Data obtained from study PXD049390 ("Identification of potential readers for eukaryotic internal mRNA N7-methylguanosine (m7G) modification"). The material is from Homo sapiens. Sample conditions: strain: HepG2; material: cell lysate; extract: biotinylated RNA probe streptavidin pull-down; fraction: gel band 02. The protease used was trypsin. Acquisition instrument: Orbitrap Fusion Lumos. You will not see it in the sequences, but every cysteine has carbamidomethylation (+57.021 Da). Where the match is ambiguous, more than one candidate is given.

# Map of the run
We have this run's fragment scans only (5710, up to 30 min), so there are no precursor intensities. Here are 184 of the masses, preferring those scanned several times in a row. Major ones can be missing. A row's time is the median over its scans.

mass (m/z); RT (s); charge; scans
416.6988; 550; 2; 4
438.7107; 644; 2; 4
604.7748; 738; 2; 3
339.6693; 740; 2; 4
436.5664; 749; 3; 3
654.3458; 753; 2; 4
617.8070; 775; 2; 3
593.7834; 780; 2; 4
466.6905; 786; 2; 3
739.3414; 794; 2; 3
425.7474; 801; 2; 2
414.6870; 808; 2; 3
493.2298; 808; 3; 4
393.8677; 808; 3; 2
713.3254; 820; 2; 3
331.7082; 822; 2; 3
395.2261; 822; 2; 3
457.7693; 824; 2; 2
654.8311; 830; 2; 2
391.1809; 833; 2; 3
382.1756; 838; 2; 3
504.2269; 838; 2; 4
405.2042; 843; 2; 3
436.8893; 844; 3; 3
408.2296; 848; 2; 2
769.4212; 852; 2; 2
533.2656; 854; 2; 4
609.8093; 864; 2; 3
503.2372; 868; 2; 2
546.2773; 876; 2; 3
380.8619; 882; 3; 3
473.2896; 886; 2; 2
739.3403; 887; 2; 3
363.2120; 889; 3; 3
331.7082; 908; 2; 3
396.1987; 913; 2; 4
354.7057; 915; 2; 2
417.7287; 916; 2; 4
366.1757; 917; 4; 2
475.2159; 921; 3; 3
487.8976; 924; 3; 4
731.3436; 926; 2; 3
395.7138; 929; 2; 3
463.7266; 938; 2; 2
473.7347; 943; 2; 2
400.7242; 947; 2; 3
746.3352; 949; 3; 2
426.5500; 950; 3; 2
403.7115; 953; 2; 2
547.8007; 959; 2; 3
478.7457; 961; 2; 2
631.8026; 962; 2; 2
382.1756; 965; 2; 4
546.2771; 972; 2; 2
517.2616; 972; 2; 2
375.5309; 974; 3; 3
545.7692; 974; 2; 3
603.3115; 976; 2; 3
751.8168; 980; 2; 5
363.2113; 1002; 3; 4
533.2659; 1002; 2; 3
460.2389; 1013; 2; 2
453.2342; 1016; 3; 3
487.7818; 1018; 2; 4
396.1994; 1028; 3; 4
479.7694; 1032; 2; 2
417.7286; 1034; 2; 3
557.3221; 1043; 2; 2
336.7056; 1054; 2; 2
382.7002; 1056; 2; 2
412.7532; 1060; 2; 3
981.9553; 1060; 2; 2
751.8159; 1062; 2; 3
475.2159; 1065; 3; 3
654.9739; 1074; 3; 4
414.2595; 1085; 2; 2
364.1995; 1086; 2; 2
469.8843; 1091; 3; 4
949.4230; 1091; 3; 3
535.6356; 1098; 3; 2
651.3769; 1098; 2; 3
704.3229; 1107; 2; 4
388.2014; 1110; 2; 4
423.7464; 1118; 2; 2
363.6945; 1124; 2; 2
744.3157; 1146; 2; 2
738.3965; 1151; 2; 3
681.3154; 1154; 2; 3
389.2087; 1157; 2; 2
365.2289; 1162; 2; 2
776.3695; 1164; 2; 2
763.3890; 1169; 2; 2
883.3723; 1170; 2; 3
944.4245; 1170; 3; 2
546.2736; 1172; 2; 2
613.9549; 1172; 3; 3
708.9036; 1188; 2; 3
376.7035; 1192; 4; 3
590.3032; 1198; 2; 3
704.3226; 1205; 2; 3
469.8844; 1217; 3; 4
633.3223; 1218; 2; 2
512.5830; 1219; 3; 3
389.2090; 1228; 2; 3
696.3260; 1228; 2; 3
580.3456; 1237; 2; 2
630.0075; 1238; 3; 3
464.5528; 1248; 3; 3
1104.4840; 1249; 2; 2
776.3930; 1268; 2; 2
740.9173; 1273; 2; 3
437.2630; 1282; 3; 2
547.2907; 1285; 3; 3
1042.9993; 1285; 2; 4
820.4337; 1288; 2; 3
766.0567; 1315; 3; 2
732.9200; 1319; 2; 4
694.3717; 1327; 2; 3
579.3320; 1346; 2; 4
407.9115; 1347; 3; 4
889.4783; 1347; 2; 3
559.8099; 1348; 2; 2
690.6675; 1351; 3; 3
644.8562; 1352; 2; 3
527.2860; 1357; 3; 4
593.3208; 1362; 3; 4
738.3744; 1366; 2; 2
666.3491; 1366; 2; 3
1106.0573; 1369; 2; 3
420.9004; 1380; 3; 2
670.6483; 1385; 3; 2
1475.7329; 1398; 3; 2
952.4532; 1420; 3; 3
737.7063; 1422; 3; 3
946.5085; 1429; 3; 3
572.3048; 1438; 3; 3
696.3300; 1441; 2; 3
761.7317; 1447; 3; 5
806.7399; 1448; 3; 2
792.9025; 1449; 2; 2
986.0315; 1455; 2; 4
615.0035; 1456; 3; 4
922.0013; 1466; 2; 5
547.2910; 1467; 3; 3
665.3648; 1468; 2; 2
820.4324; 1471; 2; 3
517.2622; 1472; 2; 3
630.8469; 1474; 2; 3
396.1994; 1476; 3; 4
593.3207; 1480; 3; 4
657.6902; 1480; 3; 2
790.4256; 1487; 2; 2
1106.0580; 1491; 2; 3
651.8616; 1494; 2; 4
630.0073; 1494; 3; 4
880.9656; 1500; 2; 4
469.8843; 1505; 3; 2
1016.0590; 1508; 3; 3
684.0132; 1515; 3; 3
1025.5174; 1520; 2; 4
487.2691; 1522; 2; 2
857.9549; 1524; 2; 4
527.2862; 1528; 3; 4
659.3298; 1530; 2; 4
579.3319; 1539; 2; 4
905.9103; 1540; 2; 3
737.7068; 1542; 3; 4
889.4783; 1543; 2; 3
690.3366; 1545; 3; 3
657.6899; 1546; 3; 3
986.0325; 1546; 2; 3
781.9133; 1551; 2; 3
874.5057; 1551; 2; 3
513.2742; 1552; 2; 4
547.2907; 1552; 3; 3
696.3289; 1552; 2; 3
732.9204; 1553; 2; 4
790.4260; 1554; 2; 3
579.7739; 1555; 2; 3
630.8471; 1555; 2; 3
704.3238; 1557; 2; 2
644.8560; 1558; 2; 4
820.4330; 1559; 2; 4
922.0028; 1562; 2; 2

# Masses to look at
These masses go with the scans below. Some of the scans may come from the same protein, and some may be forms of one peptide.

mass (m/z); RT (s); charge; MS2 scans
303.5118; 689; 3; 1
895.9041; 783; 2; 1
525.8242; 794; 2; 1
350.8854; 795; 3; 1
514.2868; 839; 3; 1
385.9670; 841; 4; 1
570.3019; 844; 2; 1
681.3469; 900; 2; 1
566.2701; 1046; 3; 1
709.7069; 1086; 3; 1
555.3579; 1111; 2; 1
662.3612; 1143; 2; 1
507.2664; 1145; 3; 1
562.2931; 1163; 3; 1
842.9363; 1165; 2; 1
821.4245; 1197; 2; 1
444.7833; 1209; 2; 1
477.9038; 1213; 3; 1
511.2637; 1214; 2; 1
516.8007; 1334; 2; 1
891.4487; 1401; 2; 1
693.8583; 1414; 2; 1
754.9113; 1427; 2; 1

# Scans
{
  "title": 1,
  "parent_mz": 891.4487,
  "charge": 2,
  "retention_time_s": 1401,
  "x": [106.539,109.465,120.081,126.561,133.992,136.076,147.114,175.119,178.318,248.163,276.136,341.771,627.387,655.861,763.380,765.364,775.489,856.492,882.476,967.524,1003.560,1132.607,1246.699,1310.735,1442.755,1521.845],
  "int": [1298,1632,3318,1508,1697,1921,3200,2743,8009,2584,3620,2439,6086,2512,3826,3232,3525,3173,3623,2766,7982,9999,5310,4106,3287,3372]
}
Top hit: FQNM[+15.9949]LEFQTPELLR - 0.90
From: 3'-5' RNA helicase YTHDC2 (YTHDC2, Q9H6S0)
Assignments: 120.08 [immonium F] | 175.12 [y(1)] | 276.14 [b(2)] | 627.39 [y(5)] | 856.49 [y(7)] | 1003.56 [y(8)] | 1132.61 [y(9)]

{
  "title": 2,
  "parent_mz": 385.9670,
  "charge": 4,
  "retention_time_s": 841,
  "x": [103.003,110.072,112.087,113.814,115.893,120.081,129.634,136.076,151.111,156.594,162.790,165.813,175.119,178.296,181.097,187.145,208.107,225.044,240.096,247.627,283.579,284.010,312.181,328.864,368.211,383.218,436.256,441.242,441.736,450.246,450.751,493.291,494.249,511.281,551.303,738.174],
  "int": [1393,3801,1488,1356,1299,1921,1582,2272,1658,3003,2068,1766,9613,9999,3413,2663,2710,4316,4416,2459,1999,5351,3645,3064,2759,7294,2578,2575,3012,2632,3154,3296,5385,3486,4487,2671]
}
Top hit: QPTLHRPSIQAHR - 0.90
From: DNA-directed RNA polymerase I subunit RPA1 (POLR1A, O95602)
Assignments: 110.07 [immonium H] | 112.09 [immonium R-NH3] | 156.59 [y(2) 2+] | 175.12 [y(1)] | 208.11 [b(2)-H2O] | 247.63 [y(4)-NH3 2+] | 312.18 [y(2)] | 383.22 [y(3)] | 450.25 [b(8)-H2O 2+] | 494.25 [y(4)-NH3] | 511.28 [y(4)] | 551.30 [y(9) 2+]

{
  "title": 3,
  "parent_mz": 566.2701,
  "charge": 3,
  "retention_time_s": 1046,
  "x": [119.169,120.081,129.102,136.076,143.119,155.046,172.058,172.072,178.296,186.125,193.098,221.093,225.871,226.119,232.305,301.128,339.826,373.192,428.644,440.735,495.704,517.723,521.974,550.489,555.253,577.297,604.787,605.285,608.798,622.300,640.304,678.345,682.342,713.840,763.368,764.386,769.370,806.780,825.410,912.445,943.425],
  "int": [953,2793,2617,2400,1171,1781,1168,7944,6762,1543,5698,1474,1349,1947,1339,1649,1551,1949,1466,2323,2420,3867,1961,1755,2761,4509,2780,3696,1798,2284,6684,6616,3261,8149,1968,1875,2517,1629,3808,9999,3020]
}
Top hit: GNVFAVEAENREM[+15.9949]SK - 0.90
From: 3'-5' RNA helicase YTHDC2 (YTHDC2, Q9H6S0)
Assignments: 120.08 [immonium F] | 129.10 [y(1)-H2O] | 155.05 [b(2)-NH3] | 172.07 [b(2)] | 555.25 [y(9) 2+] | 604.79 [y(10) 2+] | 605.29 [y(10) 2+ M+1] | 640.30 [y(11) 2+] | 713.84 [y(12) 2+] | 763.37 [y(13) 2+]

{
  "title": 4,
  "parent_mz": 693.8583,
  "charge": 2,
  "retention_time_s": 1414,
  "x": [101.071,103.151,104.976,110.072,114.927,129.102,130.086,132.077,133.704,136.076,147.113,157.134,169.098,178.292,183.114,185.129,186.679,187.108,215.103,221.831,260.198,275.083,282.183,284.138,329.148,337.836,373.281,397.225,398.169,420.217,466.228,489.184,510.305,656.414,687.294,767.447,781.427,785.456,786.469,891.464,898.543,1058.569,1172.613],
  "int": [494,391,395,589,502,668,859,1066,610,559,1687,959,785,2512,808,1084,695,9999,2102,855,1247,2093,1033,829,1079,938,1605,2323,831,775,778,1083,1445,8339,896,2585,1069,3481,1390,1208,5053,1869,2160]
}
Top hit: DVNCLEPWLIK - 0.99
From: 3'-5' RNA helicase YTHDC2 (YTHDC2, Q9H6S0)
Assignments: 129.10 [y(1)-H2O] | 130.09 [y(1)-NH3] | 147.11 [y(1)] | 187.11 [a(2)] | 215.10 [b(2)] | 260.20 [y(2)] | 275.08 [int(NC)] | 284.14 [int(PW)] | 329.15 [b(3)] | 373.28 [y(3)] | 397.23 [int(PWL)] | 510.31 [int(PWLI)] | 656.41 [y(5)] | 767.45 [y(6)-H2O] | 785.46 [y(6)] | 898.54 [y(7)] | 1058.57 [y(8)] | 1172.61 [y(9)]

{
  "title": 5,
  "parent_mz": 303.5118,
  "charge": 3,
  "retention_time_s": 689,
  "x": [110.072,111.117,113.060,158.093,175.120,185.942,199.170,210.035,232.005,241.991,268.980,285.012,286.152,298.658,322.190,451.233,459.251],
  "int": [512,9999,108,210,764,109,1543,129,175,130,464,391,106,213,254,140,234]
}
Top hit: KALHHFR - 0.90
From: DNA-directed RNA polymerase I subunit RPA1 (POLR1A, O95602)
Assignments: 110.07 [immonium H] | 158.09 [y(1)-NH3] | 175.12 [y(1)] | 298.66 [y(4) 2+] | 322.19 [y(2)] | 459.25 [y(3)]

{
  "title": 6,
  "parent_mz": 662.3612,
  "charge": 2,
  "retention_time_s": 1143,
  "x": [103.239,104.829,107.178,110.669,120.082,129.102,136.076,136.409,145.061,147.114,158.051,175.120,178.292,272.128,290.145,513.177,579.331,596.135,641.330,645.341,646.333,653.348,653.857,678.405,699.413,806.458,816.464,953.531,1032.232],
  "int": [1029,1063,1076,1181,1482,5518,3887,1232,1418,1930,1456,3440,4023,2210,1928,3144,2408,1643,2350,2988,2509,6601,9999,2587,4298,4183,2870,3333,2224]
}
Top hit: QNKFQVYQLR - 0.99
From: DNA-directed RNA polymerase I subunit RPA1 (POLR1A, O95602)
Assignments: 120.08 [immonium F] | 136.08 [immonium Y] | 175.12 [y(1)] | 579.33 [y(4)] | 646.33 [b(5)] | 653.86 [precursor-NH3 2+] | 678.41 [y(5)] | 806.46 [y(6)] | 953.53 [y(7)]

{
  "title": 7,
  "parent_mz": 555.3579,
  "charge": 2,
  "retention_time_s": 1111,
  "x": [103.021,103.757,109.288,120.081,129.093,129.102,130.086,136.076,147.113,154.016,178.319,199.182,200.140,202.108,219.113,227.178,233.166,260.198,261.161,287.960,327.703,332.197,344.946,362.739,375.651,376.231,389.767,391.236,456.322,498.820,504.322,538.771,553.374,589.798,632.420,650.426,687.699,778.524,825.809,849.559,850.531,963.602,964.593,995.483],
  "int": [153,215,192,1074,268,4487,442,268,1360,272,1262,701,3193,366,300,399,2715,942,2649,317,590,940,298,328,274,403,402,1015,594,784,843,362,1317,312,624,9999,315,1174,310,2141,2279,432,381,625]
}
Top hit: LFAKPPPVIK - 0.99
From: Probable ATP-dependent RNA helicase DHX37 (DHX37, Q8IY37)
Assignments: 120.08 [immonium F] | 129.10 [y(1)-H2O] | 130.09 [y(1)-NH3] | 147.11 [y(1)] | 200.14 [int(AK)] | 219.11 [int(FA)] | 233.17 [a(2)] | 260.20 [y(2)] | 261.16 [b(2)] | 327.70 [b(6) 2+] | 332.20 [b(3)] | 376.23 [b(7) 2+] | 389.77 [y(7) 2+] | 391.24 [int(PPPV)] | 456.32 [y(4)] | 498.82 [y(9) 2+] | 504.32 [int(PPPVI)] | 553.37 [y(5)] | 650.43 [y(6)] | 778.52 [y(7)] | 849.56 [y(8)] | 850.53 [b(8)] | 963.60 [b(9)]

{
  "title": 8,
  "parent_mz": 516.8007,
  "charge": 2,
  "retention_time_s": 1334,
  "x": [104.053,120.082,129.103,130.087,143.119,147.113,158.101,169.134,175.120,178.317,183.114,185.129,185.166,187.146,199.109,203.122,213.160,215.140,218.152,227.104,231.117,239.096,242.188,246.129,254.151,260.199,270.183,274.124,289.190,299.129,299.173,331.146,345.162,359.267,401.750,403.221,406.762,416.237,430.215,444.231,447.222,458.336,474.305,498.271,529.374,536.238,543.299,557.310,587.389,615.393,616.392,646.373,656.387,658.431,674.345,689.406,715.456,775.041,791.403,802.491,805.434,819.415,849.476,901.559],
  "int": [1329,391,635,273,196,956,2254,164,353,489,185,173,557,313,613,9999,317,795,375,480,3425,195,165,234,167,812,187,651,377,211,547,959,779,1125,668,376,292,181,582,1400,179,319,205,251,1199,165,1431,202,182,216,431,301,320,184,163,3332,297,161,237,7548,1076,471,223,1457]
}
Top hit: MVLCAVVLK - 0.99
From: 3'-5' RNA helicase YTHDC2 (YTHDC2, Q9H6S0)
Assignments: 104.05 [immonium M] | 129.10 [y(1)-H2O] | 130.09 [y(1)-NH3] | 147.11 [y(1)] | 185.17 [int(VL-CO)] | 203.12 [a(2)] | 213.16 [int(VL)] | 231.12 [b(2)] | 242.19 [y(2)-H2O] | 246.13 [int(LC-CO)] | 260.20 [y(2)] | 270.18 [int(AVV)] | 274.12 [int(LC)] | 331.15 [int(CAV)] | 345.16 [int(LCA)] | 359.27 [y(3)] | 401.75 [y(7) 2+] | 430.22 [int(CAVV)] | 444.23 [int(VLCA)] | 458.34 [y(4)] | 529.37 [y(5)] | 674.35 [b(6)] | 689.41 [y(6)] | 802.49 [y(7)] | 901.56 [y(8)]

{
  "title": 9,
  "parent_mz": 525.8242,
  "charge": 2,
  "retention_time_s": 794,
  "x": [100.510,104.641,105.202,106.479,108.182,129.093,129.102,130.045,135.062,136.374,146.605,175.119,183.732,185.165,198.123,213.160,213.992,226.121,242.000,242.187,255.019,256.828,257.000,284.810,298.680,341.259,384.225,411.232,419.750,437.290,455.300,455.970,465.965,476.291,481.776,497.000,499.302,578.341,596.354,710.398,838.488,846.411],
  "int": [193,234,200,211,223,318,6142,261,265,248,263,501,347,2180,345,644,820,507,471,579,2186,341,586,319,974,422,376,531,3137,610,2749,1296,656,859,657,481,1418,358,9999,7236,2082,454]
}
Top hit: VLKNPPAGVR - 0.99
From: 3'-5' RNA helicase YTHDC2 (YTHDC2, Q9H6S0)
Assignments: 175.12 [y(1)] | 185.17 [a(2)] | 213.16 [b(2)] | 226.12 [int(PAG)] | 242.19 [int(LK)] | 298.68 [y(6) 2+] | 341.26 [b(3)] | 411.23 [y(8)-NH3 2+] | 419.75 [y(8) 2+] | 437.29 [b(4)-H2O] | 455.30 [b(4)] | 476.29 [y(9) 2+] | 499.30 [y(5)] | 596.35 [y(6)] | 710.40 [y(7)] | 838.49 [y(8)]

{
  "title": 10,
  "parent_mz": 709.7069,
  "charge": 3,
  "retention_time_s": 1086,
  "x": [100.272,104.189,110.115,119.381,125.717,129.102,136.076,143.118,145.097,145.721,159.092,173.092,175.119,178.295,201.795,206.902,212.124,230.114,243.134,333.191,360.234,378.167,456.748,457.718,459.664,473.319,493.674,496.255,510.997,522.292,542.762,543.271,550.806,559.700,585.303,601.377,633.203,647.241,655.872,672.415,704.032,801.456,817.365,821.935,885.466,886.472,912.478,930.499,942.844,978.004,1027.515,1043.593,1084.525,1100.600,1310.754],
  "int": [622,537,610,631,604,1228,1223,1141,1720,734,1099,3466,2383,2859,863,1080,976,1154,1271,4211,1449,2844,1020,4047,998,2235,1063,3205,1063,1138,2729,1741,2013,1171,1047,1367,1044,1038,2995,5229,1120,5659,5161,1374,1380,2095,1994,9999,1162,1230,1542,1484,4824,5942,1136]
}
Top hit: TAGQKDSEPLGIEEAQIGKR - 0.99
From: DNA-directed RNA polymerase I subunit RPA1 (POLR1A, O95602)
Assignments: 145.10 [a(2)] | 173.09 [b(2)] | 175.12 [y(1)] | 230.11 [b(3)] | 243.13 [int(IE)] | 360.23 [y(3)] | 456.75 [y(8)-H2O 2+] | 457.72 [b(9) 2+] | 473.32 [y(4)] | 522.29 [y(9) 2+] | 542.76 [b(11) 2+] | 550.81 [y(10) 2+] | 601.38 [y(5)] | 655.87 [y(12) 2+] | 672.42 [y(6)] | 704.03 [precursor-NH3 3+] | 801.46 [y(7)] | 817.37 [b(8)] | 885.47 [y(16) 2+] | 912.48 [y(8)-H2O] | 930.50 [y(8)] | 978.00 [y(18) 2+] | 1027.52 [b(10)] | 1043.59 [y(9)] | 1084.53 [b(11)] | 1100.60 [y(10)] | 1310.75 [y(12)]

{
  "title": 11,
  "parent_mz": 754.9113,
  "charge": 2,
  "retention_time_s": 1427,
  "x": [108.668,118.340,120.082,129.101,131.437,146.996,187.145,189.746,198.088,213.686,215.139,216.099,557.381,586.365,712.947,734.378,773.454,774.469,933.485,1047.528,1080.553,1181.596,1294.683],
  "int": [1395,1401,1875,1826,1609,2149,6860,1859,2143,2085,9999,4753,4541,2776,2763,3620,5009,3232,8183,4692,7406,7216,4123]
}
Top hit: TLLTFCTN[+0.9840]GVLLR - 0.98
From: 3'-5' RNA helicase YTHDC2 (YTHDC2, Q9H6S0)
Assignments: 120.08 [immonium F] | 187.15 [a(2)] | 215.14 [b(2)] | 557.38 [y(5)] | 773.45 [y(7)] | 933.49 [y(8)] | 1080.55 [y(9)] | 1181.60 [y(10)] | 1294.68 [y(11)]

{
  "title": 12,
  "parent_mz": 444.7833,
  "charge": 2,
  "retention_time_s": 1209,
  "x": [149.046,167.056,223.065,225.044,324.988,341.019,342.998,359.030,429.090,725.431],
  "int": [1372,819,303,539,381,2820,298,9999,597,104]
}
Top hit: ILAAIIM[+15.9949]K - 0.60; anything else - 0.40
From: Double-stranded RNA-specific adenosine deaminase (ADAR, P55265), if the peptide is right
Assignments: none made

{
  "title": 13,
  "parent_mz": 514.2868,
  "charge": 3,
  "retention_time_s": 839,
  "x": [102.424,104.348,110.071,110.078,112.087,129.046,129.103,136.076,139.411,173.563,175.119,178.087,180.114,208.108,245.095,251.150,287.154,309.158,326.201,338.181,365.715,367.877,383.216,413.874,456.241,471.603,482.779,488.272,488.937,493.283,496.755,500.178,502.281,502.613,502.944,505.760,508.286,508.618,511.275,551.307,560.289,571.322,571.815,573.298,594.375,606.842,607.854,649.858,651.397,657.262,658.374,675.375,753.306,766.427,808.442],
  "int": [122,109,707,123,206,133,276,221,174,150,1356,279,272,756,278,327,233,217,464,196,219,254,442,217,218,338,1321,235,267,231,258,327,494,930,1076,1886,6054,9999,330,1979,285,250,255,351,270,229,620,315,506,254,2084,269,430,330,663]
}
The same neutral mass as scan 2, at another charge and at about the same time. Recurring here: that scan's y(1), y(3), y(4) and y(9) 2+.
Top hit: QPTLHRPSIQAHR - 0.99
From: DNA-directed RNA polymerase I subunit RPA1 (POLR1A, O95602)
Assignments: 110.07 [immonium H] | 112.09 [immonium R-NH3] | 175.12 [y(1)] | 208.11 [b(2)-H2O] | 251.15 [int(LH)] | 309.16 [b(3)-H2O] | 383.22 [y(3)] | 471.60 [y(12) 3+] | 482.78 [y(8) 2+] | 508.29 [precursor-H2O 3+] | 508.62 [precursor-NH3 3+] | 511.28 [y(4)] | 551.31 [y(9) 2+] | 560.29 [b(5)-NH3] | 607.85 [y(10) 2+] | 649.86 [y(11)-NH3 2+] | 658.37 [y(11) 2+] | 808.44 [y(7)]

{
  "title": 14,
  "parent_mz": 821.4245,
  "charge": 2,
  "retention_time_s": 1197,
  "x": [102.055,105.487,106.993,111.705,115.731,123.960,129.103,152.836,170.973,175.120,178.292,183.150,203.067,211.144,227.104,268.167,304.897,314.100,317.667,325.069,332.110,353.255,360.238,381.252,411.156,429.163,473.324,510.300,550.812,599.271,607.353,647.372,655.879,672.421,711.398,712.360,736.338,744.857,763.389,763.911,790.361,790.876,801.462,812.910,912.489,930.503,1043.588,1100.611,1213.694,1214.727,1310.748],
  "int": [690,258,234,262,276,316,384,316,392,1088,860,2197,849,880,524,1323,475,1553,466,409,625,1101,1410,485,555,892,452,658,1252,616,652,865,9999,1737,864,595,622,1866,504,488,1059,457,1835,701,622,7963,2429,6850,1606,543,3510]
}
Against scan 10, this peptide measures about 485.26 Da lighter. Recurring here: scan 10's y(6), y(7), y(8), y(9), y(10), y(10) 2+, y(12) and y(12) 2+. Moved by the same mass: scan 10's b(8) to 332.11 (b(3) here), b(11) to 599.27 (b(6) here).
Top hit: DSEPLGIEEAQIGKR - 0.99
From: DNA-directed RNA polymerase I subunit RPA1 (POLR1A, O95602)
Assignments: 102.06 [immonium E] | 175.12 [y(1)] | 183.15 [int(PL-CO)] | 203.07 [b(2)] | 211.14 [int(PL)] | 227.10 [int(EP)] | 268.17 [int(PLG)] | 314.10 [b(3)-H2O] | 332.11 [b(3)] | 360.24 [y(3)] | 381.25 [int(PLGI)] | 411.16 [b(4)-H2O] | 429.16 [b(4)] | 473.32 [y(4)] | 550.81 [y(10) 2+] | 599.27 [b(6)] | 607.35 [y(11) 2+] | 647.37 [y(12)-NH3 2+] | 655.88 [y(12) 2+] | 672.42 [y(6)] | 711.40 [y(13)-H2O 2+] | 712.36 [b(7)] | 763.91 [y(14) 2+] | 801.46 [y(7)] | 812.91 [precursor-NH3 2+] | 912.49 [y(8)-H2O] | 930.50 [y(8)] | 1043.59 [y(9)] | 1100.61 [y(10)] | 1213.69 [y(11)] | 1310.75 [y(12)]

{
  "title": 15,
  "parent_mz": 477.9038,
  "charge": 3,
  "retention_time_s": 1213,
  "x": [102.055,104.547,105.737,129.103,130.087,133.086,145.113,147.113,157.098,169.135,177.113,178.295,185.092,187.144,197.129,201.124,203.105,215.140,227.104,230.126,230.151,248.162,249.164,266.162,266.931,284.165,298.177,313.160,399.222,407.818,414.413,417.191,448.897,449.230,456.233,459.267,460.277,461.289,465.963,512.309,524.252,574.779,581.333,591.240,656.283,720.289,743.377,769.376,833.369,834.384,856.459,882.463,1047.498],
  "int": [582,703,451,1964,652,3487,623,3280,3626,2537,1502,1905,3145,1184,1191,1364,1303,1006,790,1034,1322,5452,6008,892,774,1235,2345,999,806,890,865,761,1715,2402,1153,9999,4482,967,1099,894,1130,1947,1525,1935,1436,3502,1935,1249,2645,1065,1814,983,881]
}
Top hit: SPVTTLLECM[+15.9949]HK - 0.99
From: Double-stranded RNA-specific adenosine deaminase (ADAR, P55265)
Assignments: 102.06 [immonium E] | 129.10 [y(1)-H2O] | 130.09 [y(1)-NH3] | 147.11 [y(1)] | 157.10 [a(2)] | 185.09 [b(2)] | 266.16 [y(2)-H2O] | 284.17 [b(3)] | 298.18 [int(PVT)] | 417.19 [y(6) 2+] | 448.90 [y(11) 3+] | 449.23 [y(11) 3+ M+1] | 512.31 [int(PVTTL)] | 524.25 [y(8) 2+] | 574.78 [y(9) 2+] | 581.33 [b(6)-H2O] | 591.24 [y(4)] | 656.28 [y(5)-CH4SO] | 720.29 [y(5)] | 833.37 [y(6)] | 1047.50 [y(8)]

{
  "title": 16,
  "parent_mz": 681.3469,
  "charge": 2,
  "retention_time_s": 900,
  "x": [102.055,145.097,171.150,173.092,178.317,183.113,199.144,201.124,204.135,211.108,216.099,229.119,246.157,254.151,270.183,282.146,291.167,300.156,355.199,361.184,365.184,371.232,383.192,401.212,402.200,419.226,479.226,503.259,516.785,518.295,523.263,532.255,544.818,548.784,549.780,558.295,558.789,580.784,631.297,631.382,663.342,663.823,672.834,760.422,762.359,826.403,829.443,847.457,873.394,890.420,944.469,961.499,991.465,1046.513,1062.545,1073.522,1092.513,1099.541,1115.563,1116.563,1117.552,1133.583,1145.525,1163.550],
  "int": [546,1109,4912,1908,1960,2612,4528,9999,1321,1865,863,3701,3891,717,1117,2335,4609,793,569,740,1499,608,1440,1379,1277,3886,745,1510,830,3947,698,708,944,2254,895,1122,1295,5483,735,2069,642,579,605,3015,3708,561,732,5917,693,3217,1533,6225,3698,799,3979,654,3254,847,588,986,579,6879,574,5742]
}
Top hit: unknown

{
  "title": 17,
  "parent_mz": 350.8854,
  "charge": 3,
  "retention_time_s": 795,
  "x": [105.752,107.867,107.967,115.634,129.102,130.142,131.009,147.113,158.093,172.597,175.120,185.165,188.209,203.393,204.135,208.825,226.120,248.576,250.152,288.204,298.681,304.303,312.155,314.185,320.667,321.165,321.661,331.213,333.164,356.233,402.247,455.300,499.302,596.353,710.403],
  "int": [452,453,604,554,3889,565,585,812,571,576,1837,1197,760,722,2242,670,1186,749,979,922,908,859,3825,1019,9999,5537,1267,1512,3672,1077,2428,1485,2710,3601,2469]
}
The same neutral mass as scan 9, in a different charge state and at about the same time. The peaks in common include scan 9's b(4), y(1), y(5), y(6), y(6) 2+ and y(7).
Top hit: VLKNPPAGVR - 0.99
From: 3'-5' RNA helicase YTHDC2 (YTHDC2, Q9H6S0)
Assignments: 158.09 [y(1)-NH3] | 175.12 [y(1)] | 185.17 [a(2)] | 226.12 [int(PAG)] | 250.15 [y(5) 2+] | 298.68 [y(6) 2+] | 314.19 [y(3)-NH3] | 331.21 [y(3)] | 356.23 [int(LKN)] | 402.25 [y(4)] | 455.30 [b(4)] | 499.30 [y(5)] | 596.35 [y(6)] | 710.40 [y(7)]

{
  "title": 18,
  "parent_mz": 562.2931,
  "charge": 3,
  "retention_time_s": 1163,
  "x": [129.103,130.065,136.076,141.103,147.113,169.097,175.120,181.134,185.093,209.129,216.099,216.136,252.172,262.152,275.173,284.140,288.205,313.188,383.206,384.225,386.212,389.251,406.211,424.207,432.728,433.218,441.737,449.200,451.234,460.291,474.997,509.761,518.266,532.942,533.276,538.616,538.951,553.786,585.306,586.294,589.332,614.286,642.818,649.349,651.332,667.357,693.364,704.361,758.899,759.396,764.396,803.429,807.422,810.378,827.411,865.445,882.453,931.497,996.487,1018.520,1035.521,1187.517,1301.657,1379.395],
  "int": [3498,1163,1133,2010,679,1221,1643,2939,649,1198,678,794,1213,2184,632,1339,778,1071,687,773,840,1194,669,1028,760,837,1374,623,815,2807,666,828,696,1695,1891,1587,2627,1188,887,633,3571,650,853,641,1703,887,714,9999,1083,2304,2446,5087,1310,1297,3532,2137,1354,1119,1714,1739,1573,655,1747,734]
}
Top hit: APSKPWSQVDEATIR - 0.99
From: 3'-5' RNA helicase YTHDC2 (YTHDC2, Q9H6S0)
Assignments: 141.10 [a(2)] | 169.10 [b(2)] | 175.12 [y(1)] | 185.09 [int(PS)] | 216.10 [int(SQ)] | 216.14 [int(SK)] | 284.14 [int(PW)] | 288.21 [y(2)] | 313.19 [int(PSK)] | 384.23 [b(4)] | 389.25 [y(3)] | 432.73 [b(8)-H2O 2+] | 433.22 [b(8)-NH3 2+] | 460.29 [y(4)] | 509.76 [y(9) 2+] | 538.62 [y(14) 3+] | 538.95 [y(14) 3+ M+1] | 589.33 [y(5)] | 642.82 [y(11)-NH3 2+] | 649.35 [b(6)-H2O] | 651.33 [y(11) 2+] | 667.36 [b(6)] | 704.36 [y(6)] | 758.90 [y(13) 2+] | 803.43 [y(7)] | 807.42 [y(14) 2+] | 882.45 [b(8)] | 931.50 [y(8)] | 1018.52 [y(9)] | 1301.66 [y(11)]

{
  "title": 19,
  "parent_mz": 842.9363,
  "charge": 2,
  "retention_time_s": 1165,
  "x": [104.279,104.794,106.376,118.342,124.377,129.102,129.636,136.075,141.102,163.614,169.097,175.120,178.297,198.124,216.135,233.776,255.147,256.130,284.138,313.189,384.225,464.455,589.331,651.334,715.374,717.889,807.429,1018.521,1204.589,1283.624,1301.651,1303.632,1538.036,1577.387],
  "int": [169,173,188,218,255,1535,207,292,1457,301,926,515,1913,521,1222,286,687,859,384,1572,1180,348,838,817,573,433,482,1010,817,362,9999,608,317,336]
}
The same neutral mass as scan 18, in a different charge state and at about the same time. Shared peaks include that scan's b(2), b(4), y(1), y(5), y(9), y(11), y(11) 2+ and y(14) 2+.
Top hit: APSKPWSQVDEATIR - 0.99
From: 3'-5' RNA helicase YTHDC2 (YTHDC2, Q9H6S0)
Assignments: 141.10 [a(2)] | 169.10 [b(2)] | 175.12 [y(1)] | 198.12 [int(SK-H2O)] | 216.14 [int(SK)] | 256.13 [b(3)] | 284.14 [int(PW)] | 313.19 [int(PSK)] | 384.23 [b(4)] | 589.33 [y(5)] | 651.33 [y(11) 2+] | 715.37 [y(12) 2+] | 807.43 [y(14) 2+] | 1018.52 [y(9)] | 1204.59 [y(10)] | 1283.62 [y(11)-H2O] | 1301.65 [y(11)]

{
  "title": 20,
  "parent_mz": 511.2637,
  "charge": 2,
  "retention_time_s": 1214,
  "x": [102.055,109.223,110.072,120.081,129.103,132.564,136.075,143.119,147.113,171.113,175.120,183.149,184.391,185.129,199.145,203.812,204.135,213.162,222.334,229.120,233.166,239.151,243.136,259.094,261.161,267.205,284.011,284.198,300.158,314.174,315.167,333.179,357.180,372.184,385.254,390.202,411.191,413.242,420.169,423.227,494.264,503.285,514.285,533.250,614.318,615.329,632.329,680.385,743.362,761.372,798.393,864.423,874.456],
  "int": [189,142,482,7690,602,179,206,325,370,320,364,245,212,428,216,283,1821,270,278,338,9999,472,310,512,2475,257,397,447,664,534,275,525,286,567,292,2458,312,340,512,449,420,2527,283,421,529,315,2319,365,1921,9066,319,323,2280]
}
Top hit: FLEELGEGK - 0.99
From: Double-stranded RNA-specific adenosine deaminase (ADAR, P55265)
Assignments: 102.06 [immonium E] | 120.08 [immonium F] | 129.10 [y(1)-H2O] | 143.12 [int(LG-CO)] | 147.11 [y(1)] | 171.11 [int(LG)] | 204.14 [y(2)] | 233.17 [a(2)] | 243.14 [int(LE)] | 259.09 [int(EE)] | 261.16 [b(2)] | 300.16 [int(ELG)] | 315.17 [y(3)-H2O] | 333.18 [y(3)] | 357.18 [int(LGEG)] | 390.20 [b(3)] | 503.29 [y(5)] | 614.32 [b(5)-H2O] | 632.33 [b(5)] | 743.36 [y(7)-H2O] | 761.37 [y(7)] | 874.46 [y(8)]

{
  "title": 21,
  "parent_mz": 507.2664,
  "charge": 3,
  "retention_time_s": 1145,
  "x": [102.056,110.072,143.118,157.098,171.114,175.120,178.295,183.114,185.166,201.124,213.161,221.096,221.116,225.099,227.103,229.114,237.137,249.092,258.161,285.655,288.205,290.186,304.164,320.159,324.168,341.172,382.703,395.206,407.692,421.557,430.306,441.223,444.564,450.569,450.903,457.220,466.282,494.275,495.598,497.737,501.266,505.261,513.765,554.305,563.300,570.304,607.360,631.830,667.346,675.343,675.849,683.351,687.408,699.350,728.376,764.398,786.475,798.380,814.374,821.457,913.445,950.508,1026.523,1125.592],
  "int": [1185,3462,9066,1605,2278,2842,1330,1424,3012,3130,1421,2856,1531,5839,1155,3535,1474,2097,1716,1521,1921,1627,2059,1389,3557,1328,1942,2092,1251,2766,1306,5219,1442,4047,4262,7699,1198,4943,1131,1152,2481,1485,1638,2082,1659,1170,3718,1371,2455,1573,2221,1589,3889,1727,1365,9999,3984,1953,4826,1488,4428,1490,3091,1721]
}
Top hit: EKHISIEEEHLR - 0.90
From: Centrosomal protein of 128 kDa (CEP128, Q6ZU80)
Assignments: 102.06 [a(1)] | 110.07 [immonium H] | 175.12 [y(1)] | 288.21 [y(2)] | 395.21 [b(3)] | 421.56 [y(10) 3+] | 501.27 [precursor-H2O 3+] | 554.31 [y(4)] | 563.30 [y(9) 2+] | 631.83 [y(10) 2+] | 683.35 [y(5)] | 1125.59 [y(9)]

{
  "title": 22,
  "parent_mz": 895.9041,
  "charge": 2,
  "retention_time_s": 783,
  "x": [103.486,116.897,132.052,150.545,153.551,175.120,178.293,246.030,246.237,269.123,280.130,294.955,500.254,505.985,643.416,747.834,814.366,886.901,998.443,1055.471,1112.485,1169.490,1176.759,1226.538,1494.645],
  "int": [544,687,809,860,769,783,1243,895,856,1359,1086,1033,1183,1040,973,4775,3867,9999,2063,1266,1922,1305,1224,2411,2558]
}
Top hit: QPAPGGGGGGGPSPCGPGGGGR - 0.90
From: 3'-5' RNA helicase YTHDC2 (YTHDC2, Q9H6S0)
Assignments: 175.12 [y(1)] | 269.12 [int(PGGG)] | 280.13 [b(3)-NH3] | 500.25 [y(6)] | 747.83 [y(19) 2+] | 814.37 [y(9)] | 886.90 [precursor-H2O 2+] | 998.44 [y(11)] | 1055.47 [y(12)] | 1112.49 [y(13)] | 1169.49 [y(14)] | 1226.54 [y(15)] | 1494.65 [y(19)]

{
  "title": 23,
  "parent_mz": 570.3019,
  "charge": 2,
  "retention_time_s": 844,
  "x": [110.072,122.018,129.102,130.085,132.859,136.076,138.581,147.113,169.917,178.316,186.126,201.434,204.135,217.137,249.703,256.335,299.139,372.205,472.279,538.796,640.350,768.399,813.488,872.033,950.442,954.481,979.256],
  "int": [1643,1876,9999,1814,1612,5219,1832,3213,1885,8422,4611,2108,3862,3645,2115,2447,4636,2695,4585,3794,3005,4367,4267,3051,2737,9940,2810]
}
Top hit: GKWQDAHLGK - 0.99
From: DNA-directed RNA polymerase I subunit RPA1 (POLR1A, O95602)
Assignments: 110.07 [immonium H] | 129.10 [y(1)-H2O] | 130.09 [y(1)-NH3] | 147.11 [y(1)] | 186.13 [b(2)] | 204.14 [y(2)] | 299.14 [b(5)-H2O 2+] | 372.21 [b(3)] | 640.35 [y(6)] | 768.40 [y(7)] | 954.48 [y(8)]

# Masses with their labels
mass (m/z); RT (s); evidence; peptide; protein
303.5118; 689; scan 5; KALHHFR; POLR1A
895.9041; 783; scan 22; QPAPGGGGGGGPSPCGPGGGGR; YTHDC2
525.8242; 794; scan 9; VLKNPPAGVR; YTHDC2
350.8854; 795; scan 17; VLKNPPAGVR; YTHDC2
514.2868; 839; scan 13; QPTLHRPSIQAHR; POLR1A
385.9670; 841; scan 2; QPTLHRPSIQAHR; POLR1A
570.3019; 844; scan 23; GKWQDAHLGK; POLR1A
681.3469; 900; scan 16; not assigned; -
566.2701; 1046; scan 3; GNVFAVEAENREM[+15.9949]SK; YTHDC2
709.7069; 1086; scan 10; TAGQKDSEPLGIEEAQIGKR; POLR1A
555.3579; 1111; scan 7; LFAKPPPVIK; DHX37
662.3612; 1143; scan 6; QNKFQVYQLR; POLR1A
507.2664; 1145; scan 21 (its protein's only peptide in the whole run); EKHISIEEEHLR; CEP128 (rests on one peptide)
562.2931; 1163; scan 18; APSKPWSQVDEATIR; YTHDC2
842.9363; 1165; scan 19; APSKPWSQVDEATIR; YTHDC2
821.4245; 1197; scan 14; DSEPLGIEEAQIGKR; POLR1A
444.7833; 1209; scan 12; ILAAIIM[+15.9949]K (uncertain); ADAR, if the peptide is right
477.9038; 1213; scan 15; SPVTTLLECM[+15.9949]HK; ADAR
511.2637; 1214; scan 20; FLEELGEGK; ADAR
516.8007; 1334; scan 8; MVLCAVVLK; YTHDC2
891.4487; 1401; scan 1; FQNM[+15.9949]LEFQTPELLR; YTHDC2
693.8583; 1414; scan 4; DVNCLEPWLIK; YTHDC2
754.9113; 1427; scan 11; TLLTFCTN[+0.9840]GVLLR; YTHDC2

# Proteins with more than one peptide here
- Scans 1, 3, 4, 8, 9, 11, 17, 18, 19 and 22: 8 peptides of 3'-5' RNA helicase YTHDC2 (YTHDC2, Q9H6S0). These scans cover residues 11-32, 151-165, 286-298, 457-467, 673-682, 757-770, 844-852 and 1140-1154 of its 1430 residues.
- Scans 2, 5, 6, 10, 13, 14 and 23: 6 peptides of DNA-directed RNA polymerase I subunit RPA1 (POLR1A, O95602). These scans cover residues 234-253, 553-565, 844-853, 1064-1070 and 1309-1318 of its 1720 residues.
- Scans 15 and 20: 2 peptides of Double-stranded RNA-specific adenosine deaminase (ADAR, P55265). These scans cover residues 146-154 and 614-625 of its 1226 residues. Scan 12 may belong here too.